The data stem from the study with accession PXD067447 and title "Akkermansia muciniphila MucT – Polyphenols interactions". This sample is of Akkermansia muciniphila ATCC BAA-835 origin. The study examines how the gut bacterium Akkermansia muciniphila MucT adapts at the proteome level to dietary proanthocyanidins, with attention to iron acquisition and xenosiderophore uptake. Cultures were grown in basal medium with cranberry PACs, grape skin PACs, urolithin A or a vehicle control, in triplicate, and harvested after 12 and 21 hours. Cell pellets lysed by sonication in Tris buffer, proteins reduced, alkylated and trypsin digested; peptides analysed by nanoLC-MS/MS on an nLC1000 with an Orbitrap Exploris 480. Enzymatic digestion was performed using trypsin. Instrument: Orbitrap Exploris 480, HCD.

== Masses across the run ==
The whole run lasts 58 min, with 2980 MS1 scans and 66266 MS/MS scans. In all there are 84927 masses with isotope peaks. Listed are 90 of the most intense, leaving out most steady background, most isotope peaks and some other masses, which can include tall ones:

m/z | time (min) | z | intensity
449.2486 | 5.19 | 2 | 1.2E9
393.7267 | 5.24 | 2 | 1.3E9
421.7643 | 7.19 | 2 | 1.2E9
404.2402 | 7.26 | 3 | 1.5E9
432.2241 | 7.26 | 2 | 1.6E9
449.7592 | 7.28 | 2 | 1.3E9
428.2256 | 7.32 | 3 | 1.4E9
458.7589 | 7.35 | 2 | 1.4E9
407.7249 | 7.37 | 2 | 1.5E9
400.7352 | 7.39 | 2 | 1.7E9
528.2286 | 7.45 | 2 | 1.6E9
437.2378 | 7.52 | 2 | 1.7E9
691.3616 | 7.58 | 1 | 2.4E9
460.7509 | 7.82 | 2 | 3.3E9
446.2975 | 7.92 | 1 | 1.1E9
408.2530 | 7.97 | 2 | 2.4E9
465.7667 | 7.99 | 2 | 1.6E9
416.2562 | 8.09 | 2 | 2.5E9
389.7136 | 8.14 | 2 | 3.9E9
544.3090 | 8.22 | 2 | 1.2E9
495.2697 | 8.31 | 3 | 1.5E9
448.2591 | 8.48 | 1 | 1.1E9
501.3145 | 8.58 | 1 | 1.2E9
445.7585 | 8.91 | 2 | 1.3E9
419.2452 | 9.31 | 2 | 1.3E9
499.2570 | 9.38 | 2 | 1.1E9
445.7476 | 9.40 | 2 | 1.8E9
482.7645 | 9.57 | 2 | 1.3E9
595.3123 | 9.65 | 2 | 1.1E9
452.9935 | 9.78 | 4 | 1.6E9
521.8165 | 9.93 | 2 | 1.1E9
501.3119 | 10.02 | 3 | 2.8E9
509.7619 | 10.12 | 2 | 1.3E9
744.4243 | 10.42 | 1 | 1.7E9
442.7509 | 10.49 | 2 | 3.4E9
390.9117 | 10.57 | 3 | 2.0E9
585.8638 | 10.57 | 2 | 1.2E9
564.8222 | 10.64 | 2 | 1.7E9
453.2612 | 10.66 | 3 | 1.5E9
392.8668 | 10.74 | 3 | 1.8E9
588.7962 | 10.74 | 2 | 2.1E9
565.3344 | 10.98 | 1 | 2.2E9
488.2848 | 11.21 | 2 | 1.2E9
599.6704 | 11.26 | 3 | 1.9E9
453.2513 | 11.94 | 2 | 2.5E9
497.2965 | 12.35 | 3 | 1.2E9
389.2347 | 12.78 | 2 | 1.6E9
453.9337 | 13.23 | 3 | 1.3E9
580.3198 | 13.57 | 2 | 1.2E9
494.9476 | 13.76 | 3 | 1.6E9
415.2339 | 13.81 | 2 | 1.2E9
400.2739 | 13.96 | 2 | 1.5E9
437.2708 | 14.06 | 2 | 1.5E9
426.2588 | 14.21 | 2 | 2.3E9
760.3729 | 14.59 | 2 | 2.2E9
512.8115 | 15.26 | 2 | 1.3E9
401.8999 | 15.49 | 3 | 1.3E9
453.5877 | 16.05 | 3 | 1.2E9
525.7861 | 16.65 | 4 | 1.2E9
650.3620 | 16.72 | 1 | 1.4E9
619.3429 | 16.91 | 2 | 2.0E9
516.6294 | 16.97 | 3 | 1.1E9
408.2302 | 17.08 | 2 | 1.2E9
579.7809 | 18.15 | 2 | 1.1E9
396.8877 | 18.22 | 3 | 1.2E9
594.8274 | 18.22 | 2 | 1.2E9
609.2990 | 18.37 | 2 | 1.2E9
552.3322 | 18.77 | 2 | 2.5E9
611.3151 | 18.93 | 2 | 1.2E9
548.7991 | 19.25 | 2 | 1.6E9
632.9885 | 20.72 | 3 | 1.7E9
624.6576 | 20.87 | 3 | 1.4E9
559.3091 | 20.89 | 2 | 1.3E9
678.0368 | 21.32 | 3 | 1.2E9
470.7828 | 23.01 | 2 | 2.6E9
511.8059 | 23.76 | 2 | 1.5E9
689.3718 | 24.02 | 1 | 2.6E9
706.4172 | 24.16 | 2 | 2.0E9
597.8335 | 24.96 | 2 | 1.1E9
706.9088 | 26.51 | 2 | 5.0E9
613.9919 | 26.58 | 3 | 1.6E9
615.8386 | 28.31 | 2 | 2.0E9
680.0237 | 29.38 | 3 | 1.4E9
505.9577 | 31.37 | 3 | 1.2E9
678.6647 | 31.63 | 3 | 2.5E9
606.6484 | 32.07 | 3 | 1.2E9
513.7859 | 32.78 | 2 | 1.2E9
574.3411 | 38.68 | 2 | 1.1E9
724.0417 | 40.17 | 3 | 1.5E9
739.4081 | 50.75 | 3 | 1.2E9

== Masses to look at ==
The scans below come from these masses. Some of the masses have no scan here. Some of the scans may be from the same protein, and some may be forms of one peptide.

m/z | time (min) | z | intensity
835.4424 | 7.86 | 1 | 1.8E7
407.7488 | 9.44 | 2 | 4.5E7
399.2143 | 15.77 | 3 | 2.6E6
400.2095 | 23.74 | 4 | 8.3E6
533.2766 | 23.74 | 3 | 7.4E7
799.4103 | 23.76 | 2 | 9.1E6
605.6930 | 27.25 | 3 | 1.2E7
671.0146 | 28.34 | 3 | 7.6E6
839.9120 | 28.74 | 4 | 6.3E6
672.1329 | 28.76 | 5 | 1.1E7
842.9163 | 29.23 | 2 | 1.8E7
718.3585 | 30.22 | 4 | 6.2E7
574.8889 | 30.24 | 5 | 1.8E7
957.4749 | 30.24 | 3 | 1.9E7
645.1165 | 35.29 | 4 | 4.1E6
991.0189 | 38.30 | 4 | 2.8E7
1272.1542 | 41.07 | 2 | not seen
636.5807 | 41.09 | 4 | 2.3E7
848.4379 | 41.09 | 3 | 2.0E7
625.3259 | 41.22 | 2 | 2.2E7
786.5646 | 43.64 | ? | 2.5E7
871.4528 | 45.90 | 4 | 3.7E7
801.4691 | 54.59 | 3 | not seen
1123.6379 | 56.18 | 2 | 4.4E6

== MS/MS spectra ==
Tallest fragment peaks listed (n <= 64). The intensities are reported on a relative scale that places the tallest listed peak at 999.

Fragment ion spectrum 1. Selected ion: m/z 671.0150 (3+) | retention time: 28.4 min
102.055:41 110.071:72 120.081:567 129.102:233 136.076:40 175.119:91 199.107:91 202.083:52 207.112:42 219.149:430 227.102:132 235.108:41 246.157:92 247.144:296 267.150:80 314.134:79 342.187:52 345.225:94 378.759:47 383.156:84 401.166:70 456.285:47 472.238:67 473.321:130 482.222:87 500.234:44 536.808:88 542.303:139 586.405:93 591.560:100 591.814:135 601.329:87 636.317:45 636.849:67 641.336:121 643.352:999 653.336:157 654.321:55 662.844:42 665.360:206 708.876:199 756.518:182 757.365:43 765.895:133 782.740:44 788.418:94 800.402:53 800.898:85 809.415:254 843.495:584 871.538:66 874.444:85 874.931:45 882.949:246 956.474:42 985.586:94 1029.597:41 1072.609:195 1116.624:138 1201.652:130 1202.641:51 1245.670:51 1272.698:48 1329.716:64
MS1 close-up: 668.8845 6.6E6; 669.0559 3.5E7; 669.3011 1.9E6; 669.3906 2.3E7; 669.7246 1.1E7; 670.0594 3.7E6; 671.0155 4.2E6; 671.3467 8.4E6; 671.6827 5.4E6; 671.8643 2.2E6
Assignments:
* 102.055 = immonium E
* 120.081 = immonium F
* 175.119 = y(1)
* 202.083 = internal SN
* 207.112 = internal FS-CO
* 219.149 = a(2)
* 235.108 = internal FS
* 246.157 = y(2)
* 247.144 = b(2)
* 345.225 = y(3)
* 378.759 = y(7)(2+)
* 473.321 = y(4)
* 536.808 = y(10)(2+)
* 586.405 = y(5)
* 601.329 = y(11)(2+)
* 636.849 = y(12)(2+)
* 665.360 = y(13)(2+)
* 708.876 = y(14)(2+)
* 756.518 = y(7)
* 765.895 = y(15)(2+)
* 800.402 = y(16)-H2O(2+)
* 800.898 = y(16)-NH3(2+)
* 809.415 = y(16)(2+)
* 871.538 = y(8)
* 874.444 = b(17)-H2O(2+)
* 874.931 = b(17)-NH3(2+)
* 882.949 = y(17)(2+)
* 956.474 = y(18)(2+)
* 985.586 = y(9)
* 1072.609 = y(10)
* 1201.652 = y(11)
* 1272.698 = y(12)
* 1329.716 = y(13)
Possible identities:
- VFFSNSGAESNDGLIKVAR, very high
Source protein: Acetylornithine and succinylornithine aminotransferase (Amuc_0872, B2UQH0)

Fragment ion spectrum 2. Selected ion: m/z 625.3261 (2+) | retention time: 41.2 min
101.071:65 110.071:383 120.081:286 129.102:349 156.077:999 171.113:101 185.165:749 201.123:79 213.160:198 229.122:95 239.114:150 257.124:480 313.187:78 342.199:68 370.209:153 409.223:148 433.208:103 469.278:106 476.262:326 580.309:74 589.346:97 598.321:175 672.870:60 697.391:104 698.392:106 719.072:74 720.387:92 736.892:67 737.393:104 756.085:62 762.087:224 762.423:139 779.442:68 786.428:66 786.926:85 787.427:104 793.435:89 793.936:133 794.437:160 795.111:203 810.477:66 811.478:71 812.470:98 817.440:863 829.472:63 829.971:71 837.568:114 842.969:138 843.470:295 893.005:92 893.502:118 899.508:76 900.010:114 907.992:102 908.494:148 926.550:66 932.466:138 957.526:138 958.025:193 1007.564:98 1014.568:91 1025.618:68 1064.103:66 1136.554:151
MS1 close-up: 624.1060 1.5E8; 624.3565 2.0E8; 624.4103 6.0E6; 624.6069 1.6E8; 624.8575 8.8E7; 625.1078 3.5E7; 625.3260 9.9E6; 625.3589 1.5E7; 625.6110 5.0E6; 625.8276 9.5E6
Assignments:
* 120.081 = immonium F
* 171.113 = b(2)
* 409.223 = y(7)(2+)
* 433.208 = b(4)
* 476.262 = y(4)
* 589.346 = y(5)
* 720.387 = y(6)
* 817.440 = y(7)
* 932.466 = y(8)
* 1136.554 = y(10)
Possible identities:
- IGFDPMLPGFR, very high
Source protein: Acetylornithine and succinylornithine aminotransferase (Amuc_0872, B2UQH0)
Probable co-eluting peptide: IVETRPLSKLKCWELVEVLTH (4+, m/z 624.11): y(1) 156.077, b(2) 213.160, y(2) 257.124, y(3) 370.209, y(4) 469.278, y(5) 598.321, y(6) 697.391, y(7) 810.477

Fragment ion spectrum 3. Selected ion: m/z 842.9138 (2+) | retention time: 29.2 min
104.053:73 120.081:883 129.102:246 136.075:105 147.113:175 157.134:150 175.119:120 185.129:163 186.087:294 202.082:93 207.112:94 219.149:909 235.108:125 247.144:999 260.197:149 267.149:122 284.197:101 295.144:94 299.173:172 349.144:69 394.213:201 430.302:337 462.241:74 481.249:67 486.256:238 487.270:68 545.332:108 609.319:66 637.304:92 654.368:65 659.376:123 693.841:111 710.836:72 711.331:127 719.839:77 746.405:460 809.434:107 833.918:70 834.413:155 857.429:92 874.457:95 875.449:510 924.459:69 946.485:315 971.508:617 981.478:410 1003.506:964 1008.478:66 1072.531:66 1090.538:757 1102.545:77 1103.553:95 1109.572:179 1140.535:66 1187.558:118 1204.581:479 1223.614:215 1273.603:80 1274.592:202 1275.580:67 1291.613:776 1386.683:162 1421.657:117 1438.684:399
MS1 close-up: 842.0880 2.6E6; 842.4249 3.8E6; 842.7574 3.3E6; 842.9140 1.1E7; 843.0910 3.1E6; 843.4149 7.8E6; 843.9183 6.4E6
Against scan 1, this peptide measures about 326.21 Da lighter. Shared peaks include scan 1's b(2). Moved by the same mass: scan 1's y(4) to 147.113 (y(1) here), y(5) to 260.197 (y(2) here), y(7) to 430.302 (y(4) here), y(8) to 545.332 (y(5) here), y(9) to 659.376 (y(6) here).
Assignments:
* 120.081 = immonium F
* 129.102 = y(1)-H2O
* 147.113 = y(1)
* 202.082 = internal SN
* 207.112 = internal FS-CO
* 219.149 = a(2)
* 235.108 = internal FS
* 247.144 = b(2)
* 260.197 = y(2)
* 267.149 = internal FF-CO
* 284.197 = internal GLI
* 295.144 = internal FF
* 394.213 = b(3)
* 430.302 = y(4)
* 481.249 = b(4)
* 545.332 = y(5)
* 637.304 = y(13)-H2O(2+)
* 659.376 = y(6)
* 710.836 = y(14)-H2O(2+)
* 711.331 = y(14)-NH3(2+)
* 719.839 = y(14)(2+)
* 746.405 = y(7)
* 875.449 = y(8)
* 946.485 = y(9)
* 1003.506 = y(10)
* 1072.531 = y(11)-H2O
* 1090.538 = y(11)
* 1187.558 = y(12)-NH3
* 1204.581 = y(12)
* 1273.603 = y(13)-H2O
* 1274.592 = y(13)-NH3
* 1291.613 = y(13)
* 1421.657 = y(14)-NH3
* 1438.684 = y(14)
Possible identities:
- VFFSNSGAESNDGLIK, very high
Source protein: Acetylornithine and succinylornithine aminotransferase (Amuc_0872, B2UQH0)
Probable co-eluting peptide: ANIYNKGDTVFTWR (2+, m/z 842.93): y(1) 175.119, b(2) 186.087, b(3) 299.173, y(4) 609.319, y(6) 809.434, y(7) 924.459, y(8) 981.478, y(9) 1109.572, b(11) 1223.614, y(11) 1386.683

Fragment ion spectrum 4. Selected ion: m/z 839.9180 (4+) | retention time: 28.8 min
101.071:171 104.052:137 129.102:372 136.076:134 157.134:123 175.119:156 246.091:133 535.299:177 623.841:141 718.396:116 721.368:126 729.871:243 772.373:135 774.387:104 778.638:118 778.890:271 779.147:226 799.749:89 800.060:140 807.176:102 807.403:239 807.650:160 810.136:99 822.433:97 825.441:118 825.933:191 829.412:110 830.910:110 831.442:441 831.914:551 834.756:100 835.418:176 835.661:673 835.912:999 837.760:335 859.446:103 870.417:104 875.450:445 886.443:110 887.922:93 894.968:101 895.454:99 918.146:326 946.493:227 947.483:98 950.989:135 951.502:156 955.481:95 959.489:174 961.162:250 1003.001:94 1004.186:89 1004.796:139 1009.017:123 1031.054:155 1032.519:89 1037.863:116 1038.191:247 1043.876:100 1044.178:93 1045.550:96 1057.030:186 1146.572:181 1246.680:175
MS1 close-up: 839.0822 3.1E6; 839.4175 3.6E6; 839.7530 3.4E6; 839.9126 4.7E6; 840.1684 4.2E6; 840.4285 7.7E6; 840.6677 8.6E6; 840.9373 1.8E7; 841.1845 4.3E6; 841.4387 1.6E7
Assignments:
* 101.071 = immonium Q
* 104.052 = immonium M
* 136.076 = immonium Y
* 175.119 = y(1)
* 246.091 = b(2)
* 799.749 = y(21)(3+)
* 831.442 = y(8)
* 835.418 = y(15)(2+)
* 835.661 = precursor-NH3(4+)
* 835.912 = b(14)-NH3(2+)
* 837.760 = y(22)(3+)
* 870.417 = y(16)-NH3(2+)
* 875.450 = y(23)(3+)
* 918.146 = y(24)(3+)
* 947.483 = y(17)(2+)
* 961.162 = y(25)(3+)
* 1004.186 = y(26)(3+)
* 1032.519 = b(17)(2+)
* 1037.863 = y(27)(3+)
* 1038.191 = y(27)(3+) iso1
Possible identities:
- MNTEEKLNQYVLHSYGRYPMAAVRGEGSR, high
Source protein: Acetylornithine and succinylornithine aminotransferase (Amuc_0872, B2UQH0)

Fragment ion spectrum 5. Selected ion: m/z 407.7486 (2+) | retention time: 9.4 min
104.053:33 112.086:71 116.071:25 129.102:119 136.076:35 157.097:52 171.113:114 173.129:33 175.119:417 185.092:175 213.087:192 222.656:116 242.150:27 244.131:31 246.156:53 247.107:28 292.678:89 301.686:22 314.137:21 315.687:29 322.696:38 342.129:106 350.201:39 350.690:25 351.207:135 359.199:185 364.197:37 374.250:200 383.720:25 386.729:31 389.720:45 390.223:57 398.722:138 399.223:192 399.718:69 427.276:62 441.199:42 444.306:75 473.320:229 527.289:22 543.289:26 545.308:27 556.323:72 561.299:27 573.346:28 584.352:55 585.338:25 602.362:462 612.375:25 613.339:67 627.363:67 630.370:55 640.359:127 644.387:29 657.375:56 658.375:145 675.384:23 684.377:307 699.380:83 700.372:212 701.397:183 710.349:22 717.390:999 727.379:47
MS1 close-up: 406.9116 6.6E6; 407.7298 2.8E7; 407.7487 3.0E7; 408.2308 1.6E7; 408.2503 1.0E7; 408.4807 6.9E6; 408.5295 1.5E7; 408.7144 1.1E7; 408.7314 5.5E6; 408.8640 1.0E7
Assignments:
* 112.086 = immonium R-NH3
* 171.113 = b(2)
* 175.119 = y(1)
* 242.150 = b(3)
* 322.696 = y(5)(2+)
* 351.207 = y(6)(2+)
* 427.276 = y(3)-NH3
* 444.306 = y(3)
* 556.323 = y(4)-NH3
* 573.346 = y(4)
* 627.363 = y(5)-NH3
* 644.387 = y(5)
* 684.377 = y(6)-NH3
Possible identities:
- LGAEIRR, very high
Source protein: Acetylornithine and succinylornithine aminotransferase (Amuc_0872, B2UQH0)

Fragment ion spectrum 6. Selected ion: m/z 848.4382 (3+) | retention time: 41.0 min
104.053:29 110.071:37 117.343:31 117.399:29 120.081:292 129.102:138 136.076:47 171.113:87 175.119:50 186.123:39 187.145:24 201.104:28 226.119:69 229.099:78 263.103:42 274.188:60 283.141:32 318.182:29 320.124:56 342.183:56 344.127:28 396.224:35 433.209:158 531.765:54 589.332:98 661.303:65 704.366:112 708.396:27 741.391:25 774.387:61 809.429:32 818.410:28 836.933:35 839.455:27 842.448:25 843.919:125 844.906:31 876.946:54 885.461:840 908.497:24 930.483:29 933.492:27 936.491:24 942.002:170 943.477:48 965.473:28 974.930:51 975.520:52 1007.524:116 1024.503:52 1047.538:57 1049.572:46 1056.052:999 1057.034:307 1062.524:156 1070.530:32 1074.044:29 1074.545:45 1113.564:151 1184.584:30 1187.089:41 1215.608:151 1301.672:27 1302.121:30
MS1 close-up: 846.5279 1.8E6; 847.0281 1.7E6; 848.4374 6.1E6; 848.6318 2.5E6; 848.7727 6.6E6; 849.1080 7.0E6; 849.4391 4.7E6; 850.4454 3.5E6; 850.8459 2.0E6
Compared with scan 2, the neutral mass is about 1293.66 Da heavier. The peaks in common include that scan's b(2) and b(4). Moved by the same mass, divided by the ion's charge: that scan's y(7)(2+) to 1056.052 (y(18)(2+) here).
Assignments:
* 104.053 = immonium M
* 110.071 = immonium H
* 120.081 = immonium F
* 171.113 = b(2)
* 175.119 = y(1)
* 229.099 = internal PM
* 263.103 = internal FD
* 318.182 = b(3)
* 320.124 = internal GFD
* 342.183 = internal PML
* 344.127 = internal DPM
* 433.209 = b(4)
* 531.765 = y(9)(2+)
* 589.332 = y(5)
* 661.303 = b(6)
* 704.366 = y(6)
* 708.396 = internal PGFRHL
* 741.391 = b(13)(2+)
* 774.387 = b(7)
* 818.410 = y(7)
* 836.933 = y(14)(2+)
* 876.946 = y(15)-NH3(2+)
* 885.461 = y(15)(2+)
* 933.492 = y(16)-NH3(2+)
* 942.002 = y(16)(2+)
* 965.473 = y(8)
* 1007.524 = y(17)(2+)
* 1047.538 = y(18)-NH3(2+)
* 1056.052 = y(18)(2+)
* 1062.524 = y(9)
* 1113.564 = y(19)(2+)
* 1187.089 = y(20)(2+)
* 1215.608 = y(21)(2+)
Possible identities:
- IGFDPMLPGFRHLPFNDLETAR, very high
Source protein: Acetylornithine and succinylornithine aminotransferase (Amuc_0872, B2UQH0)

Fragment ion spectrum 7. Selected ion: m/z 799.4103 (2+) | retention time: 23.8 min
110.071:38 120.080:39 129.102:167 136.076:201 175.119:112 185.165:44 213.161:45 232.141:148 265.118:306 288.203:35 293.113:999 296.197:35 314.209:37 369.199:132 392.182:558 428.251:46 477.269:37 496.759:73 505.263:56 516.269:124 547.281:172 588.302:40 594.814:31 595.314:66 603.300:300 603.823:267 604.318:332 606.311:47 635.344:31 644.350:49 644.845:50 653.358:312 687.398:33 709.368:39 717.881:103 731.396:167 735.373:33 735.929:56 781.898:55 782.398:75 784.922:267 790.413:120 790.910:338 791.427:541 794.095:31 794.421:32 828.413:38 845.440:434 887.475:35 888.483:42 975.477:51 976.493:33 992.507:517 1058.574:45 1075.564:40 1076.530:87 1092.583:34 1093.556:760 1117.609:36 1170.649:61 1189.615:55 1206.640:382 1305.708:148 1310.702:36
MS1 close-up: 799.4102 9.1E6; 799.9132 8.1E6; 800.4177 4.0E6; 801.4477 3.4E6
Assignments:
* 110.071 = immonium H
* 120.080 = immonium F
* 136.076 = immonium Y
* 175.119 = y(1)
* 185.165 = internal VL-CO
* 213.161 = internal VL
* 232.141 = y(2)
* 265.118 = a(2)
* 293.113 = b(2)
* 296.197 = internal VLT-H2O
* 314.209 = internal VLT
* 369.199 = y(3)
* 392.182 = b(3)
* 477.269 = a(4)
* 496.759 = y(8)(2+)
* 505.263 = b(4)
* 516.269 = y(4)
* 547.281 = y(9)(2+)
* 588.302 = b(5)-H2O
* 594.814 = y(10)-H2O(2+)
* 595.314 = y(10)-NH3(2+)
* 603.300 = y(5)
* 603.823 = y(10)(2+)
* 606.311 = b(5)
* 644.350 = y(11)-H2O(2+)
* 644.845 = y(11)-NH3(2+)
* 653.358 = y(11)(2+)
* 709.368 = y(12)-NH3(2+)
* 717.881 = y(12)(2+)
* 731.396 = y(6)
* 735.373 = b(6)-H2O
* 790.413 = precursor-H2O(2+)
* 828.413 = y(7)-NH3
* 845.440 = y(7)
* 975.477 = y(8)-NH3
* 992.507 = y(8)
* 1076.530 = y(9)-NH3
* 1093.556 = y(9)
* 1189.615 = y(10)-NH3
* 1206.640 = y(10)
* 1305.708 = y(11)
Possible identities:
- YEVLTFNKSFHGR, very high
Source protein: Acetylornithine and succinylornithine aminotransferase (Amuc_0872, B2UQH0)

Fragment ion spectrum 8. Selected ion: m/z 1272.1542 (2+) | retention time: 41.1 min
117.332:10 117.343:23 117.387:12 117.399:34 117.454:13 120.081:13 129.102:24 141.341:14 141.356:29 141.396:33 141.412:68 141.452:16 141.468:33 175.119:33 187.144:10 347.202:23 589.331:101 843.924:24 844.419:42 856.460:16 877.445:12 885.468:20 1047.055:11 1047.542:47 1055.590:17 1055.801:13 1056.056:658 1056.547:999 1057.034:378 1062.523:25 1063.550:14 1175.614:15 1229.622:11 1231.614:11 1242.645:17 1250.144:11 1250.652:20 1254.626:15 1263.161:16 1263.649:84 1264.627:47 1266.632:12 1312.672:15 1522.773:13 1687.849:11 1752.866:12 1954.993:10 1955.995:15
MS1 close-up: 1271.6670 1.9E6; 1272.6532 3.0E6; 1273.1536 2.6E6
The same neutral mass as scan 6, in a different charge state and at about the same time. The peaks in common include that scan's y(1), y(5), y(9), y(15)(2+) and y(18)(2+).
Assignments:
* 120.081 = immonium F
* 175.119 = y(1)
* 347.202 = y(3)
* 589.331 = y(5)
* 885.468 = y(15)(2+)
* 1047.055 = y(18)-H2O(2+)
* 1047.542 = y(18)-NH3(2+)
* 1056.056 = y(18)(2+)
* 1062.523 = y(9)
* 1175.614 = y(10)
* 1231.614 = b(11)
* 1263.161 = precursor-H2O(2+)
* 1263.649 = precursor-NH3(2+)
* 1312.672 = y(11)
* 1752.866 = y(15)-NH3
* 1954.993 = b(17)
* 1955.995 = b(17) iso1
Possible identities:
- IGFDPMLPGFRHLPFNDLETAR, high
Source protein: Acetylornithine and succinylornithine aminotransferase (Amuc_0872, B2UQH0)

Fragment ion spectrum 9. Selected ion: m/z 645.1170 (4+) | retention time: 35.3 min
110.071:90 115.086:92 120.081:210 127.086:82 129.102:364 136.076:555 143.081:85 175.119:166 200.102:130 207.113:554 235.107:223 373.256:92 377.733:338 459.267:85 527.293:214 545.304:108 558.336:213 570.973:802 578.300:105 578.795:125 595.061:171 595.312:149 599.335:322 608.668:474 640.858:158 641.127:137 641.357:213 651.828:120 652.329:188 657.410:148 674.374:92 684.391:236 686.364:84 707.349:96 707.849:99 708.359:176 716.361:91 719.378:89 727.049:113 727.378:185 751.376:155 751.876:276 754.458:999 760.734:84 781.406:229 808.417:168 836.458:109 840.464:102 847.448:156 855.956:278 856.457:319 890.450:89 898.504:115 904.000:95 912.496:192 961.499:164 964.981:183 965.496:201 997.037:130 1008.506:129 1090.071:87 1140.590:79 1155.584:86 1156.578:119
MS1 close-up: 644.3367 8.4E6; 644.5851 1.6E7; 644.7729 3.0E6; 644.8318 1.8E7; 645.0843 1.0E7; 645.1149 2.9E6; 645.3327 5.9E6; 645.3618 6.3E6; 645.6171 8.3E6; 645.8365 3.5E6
Assignments:
* 127.086 = b(2)-NH3(2+)
* 175.119 = y(1)
* 377.733 = y(7)(2+)
* 459.267 = y(4)
* 527.293 = b(5)
* 558.336 = y(5)
* 570.973 = b(14)(3+)
* 608.668 = b(15)(3+)
* 640.858 = precursor-NH3(4+)
* 657.410 = y(6)
* 684.391 = y(17)(3+)
* 754.458 = y(7)
* 847.448 = b(14)-NH3(2+)
* 855.956 = b(14)(2+)
* 856.457 = b(14)(2+) iso1
* 912.496 = b(15)(2+)
Possible identities:
- RLGAEIRREIESWNLPVVQGVR, high
Source protein: Acetylornithine and succinylornithine aminotransferase (Amuc_0872, B2UQH0)

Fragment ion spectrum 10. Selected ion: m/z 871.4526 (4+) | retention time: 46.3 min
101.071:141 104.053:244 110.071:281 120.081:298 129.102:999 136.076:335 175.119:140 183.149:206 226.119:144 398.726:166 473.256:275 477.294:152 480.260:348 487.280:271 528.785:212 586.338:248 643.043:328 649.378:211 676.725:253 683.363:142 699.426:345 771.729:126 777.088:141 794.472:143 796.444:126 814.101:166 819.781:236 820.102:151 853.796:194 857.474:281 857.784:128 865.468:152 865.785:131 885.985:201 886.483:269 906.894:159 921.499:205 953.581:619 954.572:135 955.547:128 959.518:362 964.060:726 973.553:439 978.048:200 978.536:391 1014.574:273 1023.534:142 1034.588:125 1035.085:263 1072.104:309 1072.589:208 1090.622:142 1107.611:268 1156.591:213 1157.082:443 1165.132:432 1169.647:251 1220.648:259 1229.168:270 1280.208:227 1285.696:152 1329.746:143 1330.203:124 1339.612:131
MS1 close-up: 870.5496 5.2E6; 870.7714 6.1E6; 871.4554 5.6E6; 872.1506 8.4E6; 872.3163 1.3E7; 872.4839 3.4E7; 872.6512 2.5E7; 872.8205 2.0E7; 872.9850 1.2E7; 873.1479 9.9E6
Assignments: -
Possible identities: no reliable match
A peptide near this m/z would explain some peaks: FIREHLYPIPGLLEEMGFSYDPQVGAFKAR (4+, m/z 870.95): y(1) 175.119, y(6) 649.378, b(5) 683.363, b(6) 796.444, y(9) 973.553, b(9) 1169.647

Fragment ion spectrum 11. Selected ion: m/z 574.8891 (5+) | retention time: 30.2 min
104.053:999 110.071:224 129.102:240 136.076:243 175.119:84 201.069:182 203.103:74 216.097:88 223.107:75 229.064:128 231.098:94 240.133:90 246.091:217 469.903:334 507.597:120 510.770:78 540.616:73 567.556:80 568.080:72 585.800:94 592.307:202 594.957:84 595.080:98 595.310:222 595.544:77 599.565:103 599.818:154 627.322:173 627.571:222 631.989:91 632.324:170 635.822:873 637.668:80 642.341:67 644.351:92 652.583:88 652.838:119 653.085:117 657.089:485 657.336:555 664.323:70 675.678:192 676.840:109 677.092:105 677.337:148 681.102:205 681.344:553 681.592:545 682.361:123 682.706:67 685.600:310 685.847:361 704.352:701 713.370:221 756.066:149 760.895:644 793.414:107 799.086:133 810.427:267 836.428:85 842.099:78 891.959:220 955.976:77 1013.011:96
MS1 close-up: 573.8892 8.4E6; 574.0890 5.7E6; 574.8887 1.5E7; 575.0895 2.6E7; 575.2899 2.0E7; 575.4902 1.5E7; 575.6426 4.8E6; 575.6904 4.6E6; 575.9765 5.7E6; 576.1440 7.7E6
Against scan 4, this peptide measures about 486.23 Da lighter. Shared peaks include that scan's b(2) and y(1). Shifted by that mass, divided by the ion's charge: that scan's y(15)(2+) to 592.307 (y(10)(2+) here), y(17)(2+) to 704.352 (y(12)(2+) here), y(21)(3+) to 637.668 (y(16)(3+) here), y(22)(3+) to 675.678 (y(17)(3+) here), y(23)(3+) to 713.370 (y(18)(3+) here).
Assignments:
* 104.053 = immonium M
* 110.071 = immonium H
* 136.076 = immonium Y
* 175.119 = y(1)
* 203.103 = internal TE-CO
* 216.097 = internal NT
* 229.064 = b(2)-NH3
* 231.098 = internal TE
* 246.091 = b(2)
* 469.903 = y(12)(3+)
* 507.597 = y(13)(3+)
* 510.770 = y(9)(2+)
* 540.616 = y(14)(3+)
* 592.307 = y(10)(2+)
* 627.322 = y(6)-NH3
* 635.822 = y(11)(2+)
* 637.668 = y(16)(3+)
* 644.351 = y(6)
* 675.678 = y(17)(3+)
* 704.352 = y(12)(2+)
* 713.370 = y(18)(3+)
* 756.066 = y(19)(3+)
* 760.895 = y(13)(2+)
* 799.086 = y(20)(3+)
* 810.427 = y(14)(2+)
* 842.099 = y(21)(3+)
* 891.959 = y(15)(2+)
* 955.976 = y(16)(2+)
* 1013.011 = y(17)(2+)
Possible identities:
- MNTEEKLNQYVLHSYGRYPMAAVR, very high
Source protein: Acetylornithine and succinylornithine aminotransferase (Amuc_0872, B2UQH0)

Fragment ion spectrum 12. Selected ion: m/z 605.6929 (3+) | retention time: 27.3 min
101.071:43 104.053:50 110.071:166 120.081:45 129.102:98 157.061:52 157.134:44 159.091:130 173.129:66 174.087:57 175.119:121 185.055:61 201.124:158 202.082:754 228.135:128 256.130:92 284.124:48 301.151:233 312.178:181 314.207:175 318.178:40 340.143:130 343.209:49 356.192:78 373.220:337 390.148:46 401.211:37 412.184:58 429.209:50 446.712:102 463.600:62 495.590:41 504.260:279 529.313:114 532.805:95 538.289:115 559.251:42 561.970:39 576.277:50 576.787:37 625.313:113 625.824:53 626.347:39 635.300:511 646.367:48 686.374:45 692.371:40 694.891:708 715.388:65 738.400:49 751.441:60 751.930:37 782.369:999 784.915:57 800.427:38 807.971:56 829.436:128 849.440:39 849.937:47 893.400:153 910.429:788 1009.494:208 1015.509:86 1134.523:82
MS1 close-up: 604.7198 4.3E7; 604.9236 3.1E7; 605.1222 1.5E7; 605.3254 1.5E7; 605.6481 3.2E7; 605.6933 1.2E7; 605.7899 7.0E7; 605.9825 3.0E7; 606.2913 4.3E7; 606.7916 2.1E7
Assignments:
* 110.071 = immonium H
* 173.129 = a(2)
* 175.119 = y(1)
* 201.124 = b(2)
* 314.207 = b(3)
* 532.805 = y(9)(2+)
* 646.367 = y(12)(2+)
* 686.374 = y(13)-NH3(2+)
* 694.891 = y(13)(2+)
* 751.441 = y(14)(2+)
* 807.971 = y(15)(2+)
Possible identities:
- SLLIPAGVPHSVIARER, high
Source protein: Cupin 2 conserved barrel domain protein (Amuc_0914, B2UQL1)
Probable co-eluting peptide: SNVQFMMPTR (2+, m/z 605.79): b(2) 202.082, b(3) 301.151, y(3) 373.220, b(4) 429.209, y(4) 504.260, b(5) 576.277, y(5) 635.300, y(6) 782.369, y(7) 910.429, y(8) 1009.494

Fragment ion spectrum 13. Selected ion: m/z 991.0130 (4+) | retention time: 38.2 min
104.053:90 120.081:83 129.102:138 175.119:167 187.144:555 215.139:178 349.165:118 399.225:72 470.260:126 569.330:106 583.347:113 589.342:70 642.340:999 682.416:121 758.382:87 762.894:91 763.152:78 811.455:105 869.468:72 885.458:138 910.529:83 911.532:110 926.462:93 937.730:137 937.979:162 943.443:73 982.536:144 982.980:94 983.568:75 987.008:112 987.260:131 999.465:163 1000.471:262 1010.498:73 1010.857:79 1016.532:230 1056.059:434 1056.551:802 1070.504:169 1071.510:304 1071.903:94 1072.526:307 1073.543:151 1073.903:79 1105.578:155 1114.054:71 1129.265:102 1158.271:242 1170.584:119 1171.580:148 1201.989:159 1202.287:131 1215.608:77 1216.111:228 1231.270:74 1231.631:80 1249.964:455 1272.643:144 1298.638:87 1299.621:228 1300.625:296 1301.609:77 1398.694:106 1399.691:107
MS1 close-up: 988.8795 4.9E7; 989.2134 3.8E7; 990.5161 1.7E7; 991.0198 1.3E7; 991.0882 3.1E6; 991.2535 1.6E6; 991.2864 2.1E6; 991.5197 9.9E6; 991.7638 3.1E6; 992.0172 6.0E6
Compared with scan 6, the neutral mass is about 1417.73 Da heavier. Recurring here: that scan's y(1), y(15)(2+) and y(21)(2+).
Assignments:
* 104.053 = immonium M
* 120.081 = immonium F
* 175.119 = y(1)
* 187.144 = a(2)
* 215.139 = b(2)
* 885.458 = y(15)(2+)
* 1215.608 = y(21)(2+)
Possible identities:
- TLGSMSATGQDKIKIGFDPMLPGFRHLPFNDLETAR, low
Source protein: Acetylornithine and succinylornithine aminotransferase (Amuc_0872, B2UQH0), if the peptide is right

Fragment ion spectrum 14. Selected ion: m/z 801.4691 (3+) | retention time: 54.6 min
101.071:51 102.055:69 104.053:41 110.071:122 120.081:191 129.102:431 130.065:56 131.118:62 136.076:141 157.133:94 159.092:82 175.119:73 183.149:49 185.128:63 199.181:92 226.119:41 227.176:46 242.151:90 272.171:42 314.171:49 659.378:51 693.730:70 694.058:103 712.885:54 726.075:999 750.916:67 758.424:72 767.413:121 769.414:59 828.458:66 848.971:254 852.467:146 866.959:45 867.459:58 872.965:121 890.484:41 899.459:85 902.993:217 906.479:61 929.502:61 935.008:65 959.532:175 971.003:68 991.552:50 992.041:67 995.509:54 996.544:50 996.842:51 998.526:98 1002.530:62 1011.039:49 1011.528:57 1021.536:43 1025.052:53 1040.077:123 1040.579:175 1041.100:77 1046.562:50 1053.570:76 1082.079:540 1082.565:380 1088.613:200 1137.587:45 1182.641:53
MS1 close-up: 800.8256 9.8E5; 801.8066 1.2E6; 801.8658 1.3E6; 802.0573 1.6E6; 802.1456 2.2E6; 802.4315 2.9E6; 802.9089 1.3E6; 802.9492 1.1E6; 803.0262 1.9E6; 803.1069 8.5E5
Assignments:
* 101.071 = immonium Q
* 102.055 = immonium E
* 175.119 = y(1)
* 199.181 = a(2)
* 227.176 = b(2)
* 726.075 = y(19)(3+)
* 828.458 = y(14)(2+)
* 935.008 = y(16)(2+)
* 991.552 = y(17)(2+)
* 1040.077 = y(18)(2+)
* 1040.579 = y(18)(2+) iso1
* 1088.613 = y(19)(2+)
Possible identities:
- LLPPLNVSEEEIQQALAIIRR, high
Source protein: Acetylornithine and succinylornithine aminotransferase (Amuc_0872, B2UQH0)

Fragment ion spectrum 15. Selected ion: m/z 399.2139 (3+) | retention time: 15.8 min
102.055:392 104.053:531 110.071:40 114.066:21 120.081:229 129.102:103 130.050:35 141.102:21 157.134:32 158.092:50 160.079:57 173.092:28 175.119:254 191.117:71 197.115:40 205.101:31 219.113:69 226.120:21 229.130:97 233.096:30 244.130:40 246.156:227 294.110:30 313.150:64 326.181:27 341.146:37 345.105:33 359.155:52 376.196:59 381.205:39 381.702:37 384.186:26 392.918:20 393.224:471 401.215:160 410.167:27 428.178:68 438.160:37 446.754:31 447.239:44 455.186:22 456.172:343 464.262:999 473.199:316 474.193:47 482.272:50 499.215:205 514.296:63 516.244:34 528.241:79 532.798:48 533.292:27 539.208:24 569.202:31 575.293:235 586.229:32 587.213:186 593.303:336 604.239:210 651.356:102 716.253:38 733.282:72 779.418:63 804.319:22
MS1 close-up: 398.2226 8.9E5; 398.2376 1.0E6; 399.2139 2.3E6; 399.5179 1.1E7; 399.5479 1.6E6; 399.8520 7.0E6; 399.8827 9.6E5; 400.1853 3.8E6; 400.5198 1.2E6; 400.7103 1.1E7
Assignments:
* 102.055 = immonium E
* 104.053 = immonium M
* 110.071 = immonium H
* 158.092 = y(1)-NH3
* 175.119 = y(1)
* 205.101 = a(2)
* 233.096 = b(2)
* 326.181 = y(5)(2+)
* 381.205 = y(6)-H2O(2+)
* 381.702 = y(6)-NH3(2+)
* 384.186 = y(3)-NH3
* 401.215 = y(3)
* 446.754 = y(7)(2+)
* 482.272 = y(8)(2+)
* 514.296 = y(4)
* 532.798 = y(9)(2+)
* 651.356 = y(5)
* 779.418 = y(6)
Possible identities:
- MTAIQHIPER, very high
Source protein: Cupin 2 conserved barrel domain protein (Amuc_0914, B2UQL1)
Probable co-eluting peptide: KDDNMEAFAR (3+, m/z 399.52): b(2) 244.130, y(2) 246.156, b(3) 359.155, y(3) 393.224, y(4) 464.262, b(4) 473.199, y(5) 593.303, b(5) 604.239, b(6) 733.282, b(7) 804.319

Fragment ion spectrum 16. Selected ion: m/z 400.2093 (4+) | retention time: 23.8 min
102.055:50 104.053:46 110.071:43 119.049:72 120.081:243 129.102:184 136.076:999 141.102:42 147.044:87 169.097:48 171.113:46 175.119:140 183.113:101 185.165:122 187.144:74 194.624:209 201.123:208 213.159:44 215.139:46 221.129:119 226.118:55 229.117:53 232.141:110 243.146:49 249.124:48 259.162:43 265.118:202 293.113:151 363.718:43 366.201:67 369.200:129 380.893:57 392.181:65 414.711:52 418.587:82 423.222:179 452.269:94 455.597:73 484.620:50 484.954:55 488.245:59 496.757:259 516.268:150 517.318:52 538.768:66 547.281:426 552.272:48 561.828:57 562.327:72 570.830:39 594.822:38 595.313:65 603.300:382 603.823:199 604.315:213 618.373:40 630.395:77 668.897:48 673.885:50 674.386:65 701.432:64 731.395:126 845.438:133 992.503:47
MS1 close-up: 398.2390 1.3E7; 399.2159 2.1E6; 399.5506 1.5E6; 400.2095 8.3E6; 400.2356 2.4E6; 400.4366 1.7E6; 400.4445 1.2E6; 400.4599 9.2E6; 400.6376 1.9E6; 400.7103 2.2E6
Same neutral mass as scan 7, in a different charge state and at about the same time. Shared peaks include that scan's y(4), y(5), y(6), y(7), y(8), y(8)(2+), y(9)(2+) and y(10)(2+).
Assignments:
* 102.055 = immonium E
* 110.071 = immonium H
* 120.081 = immonium F
* 136.076 = immonium Y
* 175.119 = y(1)
* 185.165 = internal VL-CO
* 187.144 = internal LT-CO
* 201.123 = internal EV-CO
* 213.159 = internal VL
* 215.139 = internal LT
* 221.129 = internal TF-CO
* 229.117 = internal EV
* 232.141 = y(2)
* 243.146 = internal NK
* 249.124 = internal TF
* 265.118 = a(2)
* 293.113 = b(2)
* 366.201 = y(6)(2+)
* 369.200 = y(3)
* 392.181 = b(3)
* 414.711 = y(7)-NH3(2+)
* 423.222 = y(7)(2+)
* 488.245 = y(8)-NH3(2+)
* 496.757 = y(8)(2+)
* 516.268 = y(4)
* 538.768 = y(9)-NH3(2+)
* 547.281 = y(9)(2+)
* 594.822 = y(10)-H2O(2+)
* 595.313 = y(10)-NH3(2+)
* 603.300 = y(5)
* 603.823 = y(10)(2+)
* 731.395 = y(6)
* 845.438 = y(7)
* 992.503 = y(8)
Possible identities:
- YEVLTFNKSFHGR, very high
Source protein: Acetylornithine and succinylornithine aminotransferase (Amuc_0872, B2UQH0)

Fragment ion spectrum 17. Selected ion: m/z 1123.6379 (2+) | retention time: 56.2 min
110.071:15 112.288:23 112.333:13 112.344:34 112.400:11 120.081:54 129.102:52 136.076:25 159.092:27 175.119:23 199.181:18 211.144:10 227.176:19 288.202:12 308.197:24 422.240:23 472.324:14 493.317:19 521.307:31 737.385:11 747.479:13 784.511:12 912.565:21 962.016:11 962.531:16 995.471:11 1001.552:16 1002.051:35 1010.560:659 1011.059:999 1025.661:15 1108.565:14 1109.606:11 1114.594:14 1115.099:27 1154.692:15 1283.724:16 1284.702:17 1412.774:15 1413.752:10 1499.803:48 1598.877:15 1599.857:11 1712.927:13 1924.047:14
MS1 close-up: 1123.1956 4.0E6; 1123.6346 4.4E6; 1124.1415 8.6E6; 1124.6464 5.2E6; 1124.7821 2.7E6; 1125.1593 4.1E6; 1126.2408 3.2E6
Against scan 14, this peptide measures about 156.12 Da lighter. The peaks in common include that scan's b(2) and y(1). Moved by the same mass, divided by the ion's charge: scan 14's y(19)(2+) to 1010.560 (y(18)(2+) here).
Assignments:
* 175.119 = y(1)
* 199.181 = a(2)
* 227.176 = b(2)
* 288.202 = y(2)
* 308.197 = internal LPP
* 422.240 = internal PPLN
* 472.324 = y(4)
* 521.307 = internal PPLNV
* 747.479 = b(7)
* 784.511 = y(7)
* 912.565 = y(8)
* 1001.552 = y(18)-H2O(2+)
* 1002.051 = y(18)-NH3(2+)
* 1010.560 = y(18)(2+)
* 1011.059 = y(18)(2+) iso1
* 1025.661 = y(9)
* 1154.692 = y(10)
* 1283.724 = y(11)
* 1412.774 = y(12)
* 1499.803 = y(13)
* 1598.877 = y(14)
* 1712.927 = y(15)
Possible identities:
- LLPPLNVSEEEIQQALAIIR, high
Source protein: Acetylornithine and succinylornithine aminotransferase (Amuc_0872, B2UQH0)

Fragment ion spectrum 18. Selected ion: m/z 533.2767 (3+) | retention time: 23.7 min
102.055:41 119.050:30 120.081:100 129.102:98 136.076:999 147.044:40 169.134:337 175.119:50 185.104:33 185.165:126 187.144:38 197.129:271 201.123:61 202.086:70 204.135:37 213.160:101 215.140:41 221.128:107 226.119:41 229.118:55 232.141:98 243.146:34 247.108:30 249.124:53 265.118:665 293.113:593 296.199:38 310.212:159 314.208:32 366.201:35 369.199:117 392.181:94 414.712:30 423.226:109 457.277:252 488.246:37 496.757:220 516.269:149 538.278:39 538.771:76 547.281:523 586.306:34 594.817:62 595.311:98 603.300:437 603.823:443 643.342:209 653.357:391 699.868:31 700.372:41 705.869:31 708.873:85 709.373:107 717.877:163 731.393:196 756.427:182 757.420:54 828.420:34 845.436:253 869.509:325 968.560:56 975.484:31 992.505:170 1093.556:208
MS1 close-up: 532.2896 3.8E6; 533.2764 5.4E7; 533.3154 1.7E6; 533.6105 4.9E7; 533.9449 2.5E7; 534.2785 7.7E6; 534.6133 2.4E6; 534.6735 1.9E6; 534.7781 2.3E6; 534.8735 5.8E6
The same neutral mass as scan 16, in a different charge state and at about the same time. Recurring here: that scan's y(6), y(6)(2+), y(7), y(7)(2+), y(8), y(8)(2+), y(9)(2+) and y(10)(2+).
Assignments:
* 102.055 = immonium E
* 120.081 = immonium F
* 136.076 = immonium Y
* 175.119 = y(1)
* 185.104 = y(3)(2+)
* 185.165 = internal VL-CO
* 187.144 = internal LT-CO
* 197.129 = internal LT-H2O
* 201.123 = internal EV-CO
* 213.160 = internal VL
* 215.140 = internal LT
* 221.128 = internal TF-CO
* 229.118 = internal EV
* 232.141 = y(2)
* 243.146 = internal NK
* 249.124 = internal TF
* 265.118 = a(2)
* 293.113 = b(2)
* 296.199 = internal VLT-H2O
* 314.208 = internal VLT
* 366.201 = y(6)(2+)
* 369.199 = y(3)
* 392.181 = b(3)
* 414.712 = y(7)-NH3(2+)
* 423.226 = y(7)(2+)
* 488.246 = y(8)-NH3(2+)
* 496.757 = y(8)(2+)
* 516.269 = y(4)
* 538.278 = y(9)-H2O(2+)
* 538.771 = y(9)-NH3(2+)
* 547.281 = y(9)(2+)
* 594.817 = y(10)-H2O(2+)
* 595.311 = y(10)-NH3(2+)
* 603.300 = y(5)
* 603.823 = y(10)(2+)
* 653.357 = y(11)(2+)
* 708.873 = y(12)-H2O(2+)
* 709.373 = y(12)-H2O(2+) iso1
* 717.877 = y(12)(2+)
* 731.393 = y(6)
* 845.436 = y(7)
* 975.484 = y(8)-NH3
* 992.505 = y(8)
* 1093.556 = y(9)
Possible identities:
- YEVLTFNKSFHGR, very high
Source protein: Acetylornithine and succinylornithine aminotransferase (Amuc_0872, B2UQH0)

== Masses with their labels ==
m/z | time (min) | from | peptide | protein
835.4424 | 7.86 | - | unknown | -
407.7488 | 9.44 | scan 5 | LGAEIRR | Acetylornithine and succinylornithine aminotransferase (B2UQH0)
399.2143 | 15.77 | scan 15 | MTAIQHIPER | Cupin 2 conserved barrel domain protein (B2UQL1)
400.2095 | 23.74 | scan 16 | YEVLTFNKSFHGR | Acetylornithine and succinylornithine aminotransferase (B2UQH0)
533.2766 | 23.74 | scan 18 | YEVLTFNKSFHGR | Acetylornithine and succinylornithine aminotransferase (B2UQH0)
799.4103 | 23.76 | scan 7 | YEVLTFNKSFHGR | Acetylornithine and succinylornithine aminotransferase (B2UQH0)
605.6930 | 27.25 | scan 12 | SLLIPAGVPHSVIARER | Cupin 2 conserved barrel domain protein (B2UQL1)
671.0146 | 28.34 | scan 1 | VFFSNSGAESNDGLIKVAR | Acetylornithine and succinylornithine aminotransferase (B2UQH0)
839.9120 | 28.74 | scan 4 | MNTEEKLNQYVLHSYGRYPMAAVRGEGSR | Acetylornithine and succinylornithine aminotransferase (B2UQH0)
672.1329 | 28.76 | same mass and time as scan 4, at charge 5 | MNTEEKLNQYVLHSYGRYPMAAVRGEGSR | Acetylornithine and succinylornithine aminotransferase (B2UQH0)
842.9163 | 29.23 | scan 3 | VFFSNSGAESNDGLIK | Acetylornithine and succinylornithine aminotransferase (B2UQH0)
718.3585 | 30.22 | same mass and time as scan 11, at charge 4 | MNTEEKLNQYVLHSYGRYPMAAVR | Acetylornithine and succinylornithine aminotransferase (B2UQH0)
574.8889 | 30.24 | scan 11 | MNTEEKLNQYVLHSYGRYPMAAVR | Acetylornithine and succinylornithine aminotransferase (B2UQH0)
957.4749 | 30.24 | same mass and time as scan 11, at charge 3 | MNTEEKLNQYVLHSYGRYPMAAVR | Acetylornithine and succinylornithine aminotransferase (B2UQH0)
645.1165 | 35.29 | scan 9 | RLGAEIRREIESWNLPVVQGVR | Acetylornithine and succinylornithine aminotransferase (B2UQH0)
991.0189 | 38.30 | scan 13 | TLGSMSATGQDKIKIGFDPMLPGFRHLPFNDLETAR (uncertain) | Acetylornithine and succinylornithine aminotransferase (B2UQH0), if the peptide is right
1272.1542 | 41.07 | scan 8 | IGFDPMLPGFRHLPFNDLETAR | Acetylornithine and succinylornithine aminotransferase (B2UQH0)
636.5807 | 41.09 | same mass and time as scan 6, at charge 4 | IGFDPMLPGFRHLPFNDLETAR | Acetylornithine and succinylornithine aminotransferase (B2UQH0)
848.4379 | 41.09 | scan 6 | IGFDPMLPGFRHLPFNDLETAR | Acetylornithine and succinylornithine aminotransferase (B2UQH0)
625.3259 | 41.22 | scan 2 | IGFDPMLPGFR | Acetylornithine and succinylornithine aminotransferase (B2UQH0)
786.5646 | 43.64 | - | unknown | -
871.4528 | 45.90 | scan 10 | unknown | -
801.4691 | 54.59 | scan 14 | LLPPLNVSEEEIQQALAIIRR | Acetylornithine and succinylornithine aminotransferase (B2UQH0)
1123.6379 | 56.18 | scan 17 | LLPPLNVSEEEIQQALAIIR | Acetylornithine and succinylornithine aminotransferase (B2UQH0)

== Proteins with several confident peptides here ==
- Scans 1, 2, 3, 4, 5, 6, 7, 8, 9, 11, 14, 16, 17 and 18: 11 peptides of Acetylornithine and succinylornithine aminotransferase (Amuc_0872, B2UQH0). These scans cover residues 1-29, 98-116, 131-143, 158-179, 322-343 and 391-411 of its 418 residues. Scan 13 may belong here too.
- Scans 12 and 15: 2 peptides of Cupin 2 conserved barrel domain protein (Amuc_0914, B2UQL1). These scans cover residues 1-10 and 84-100 of its 112 residues.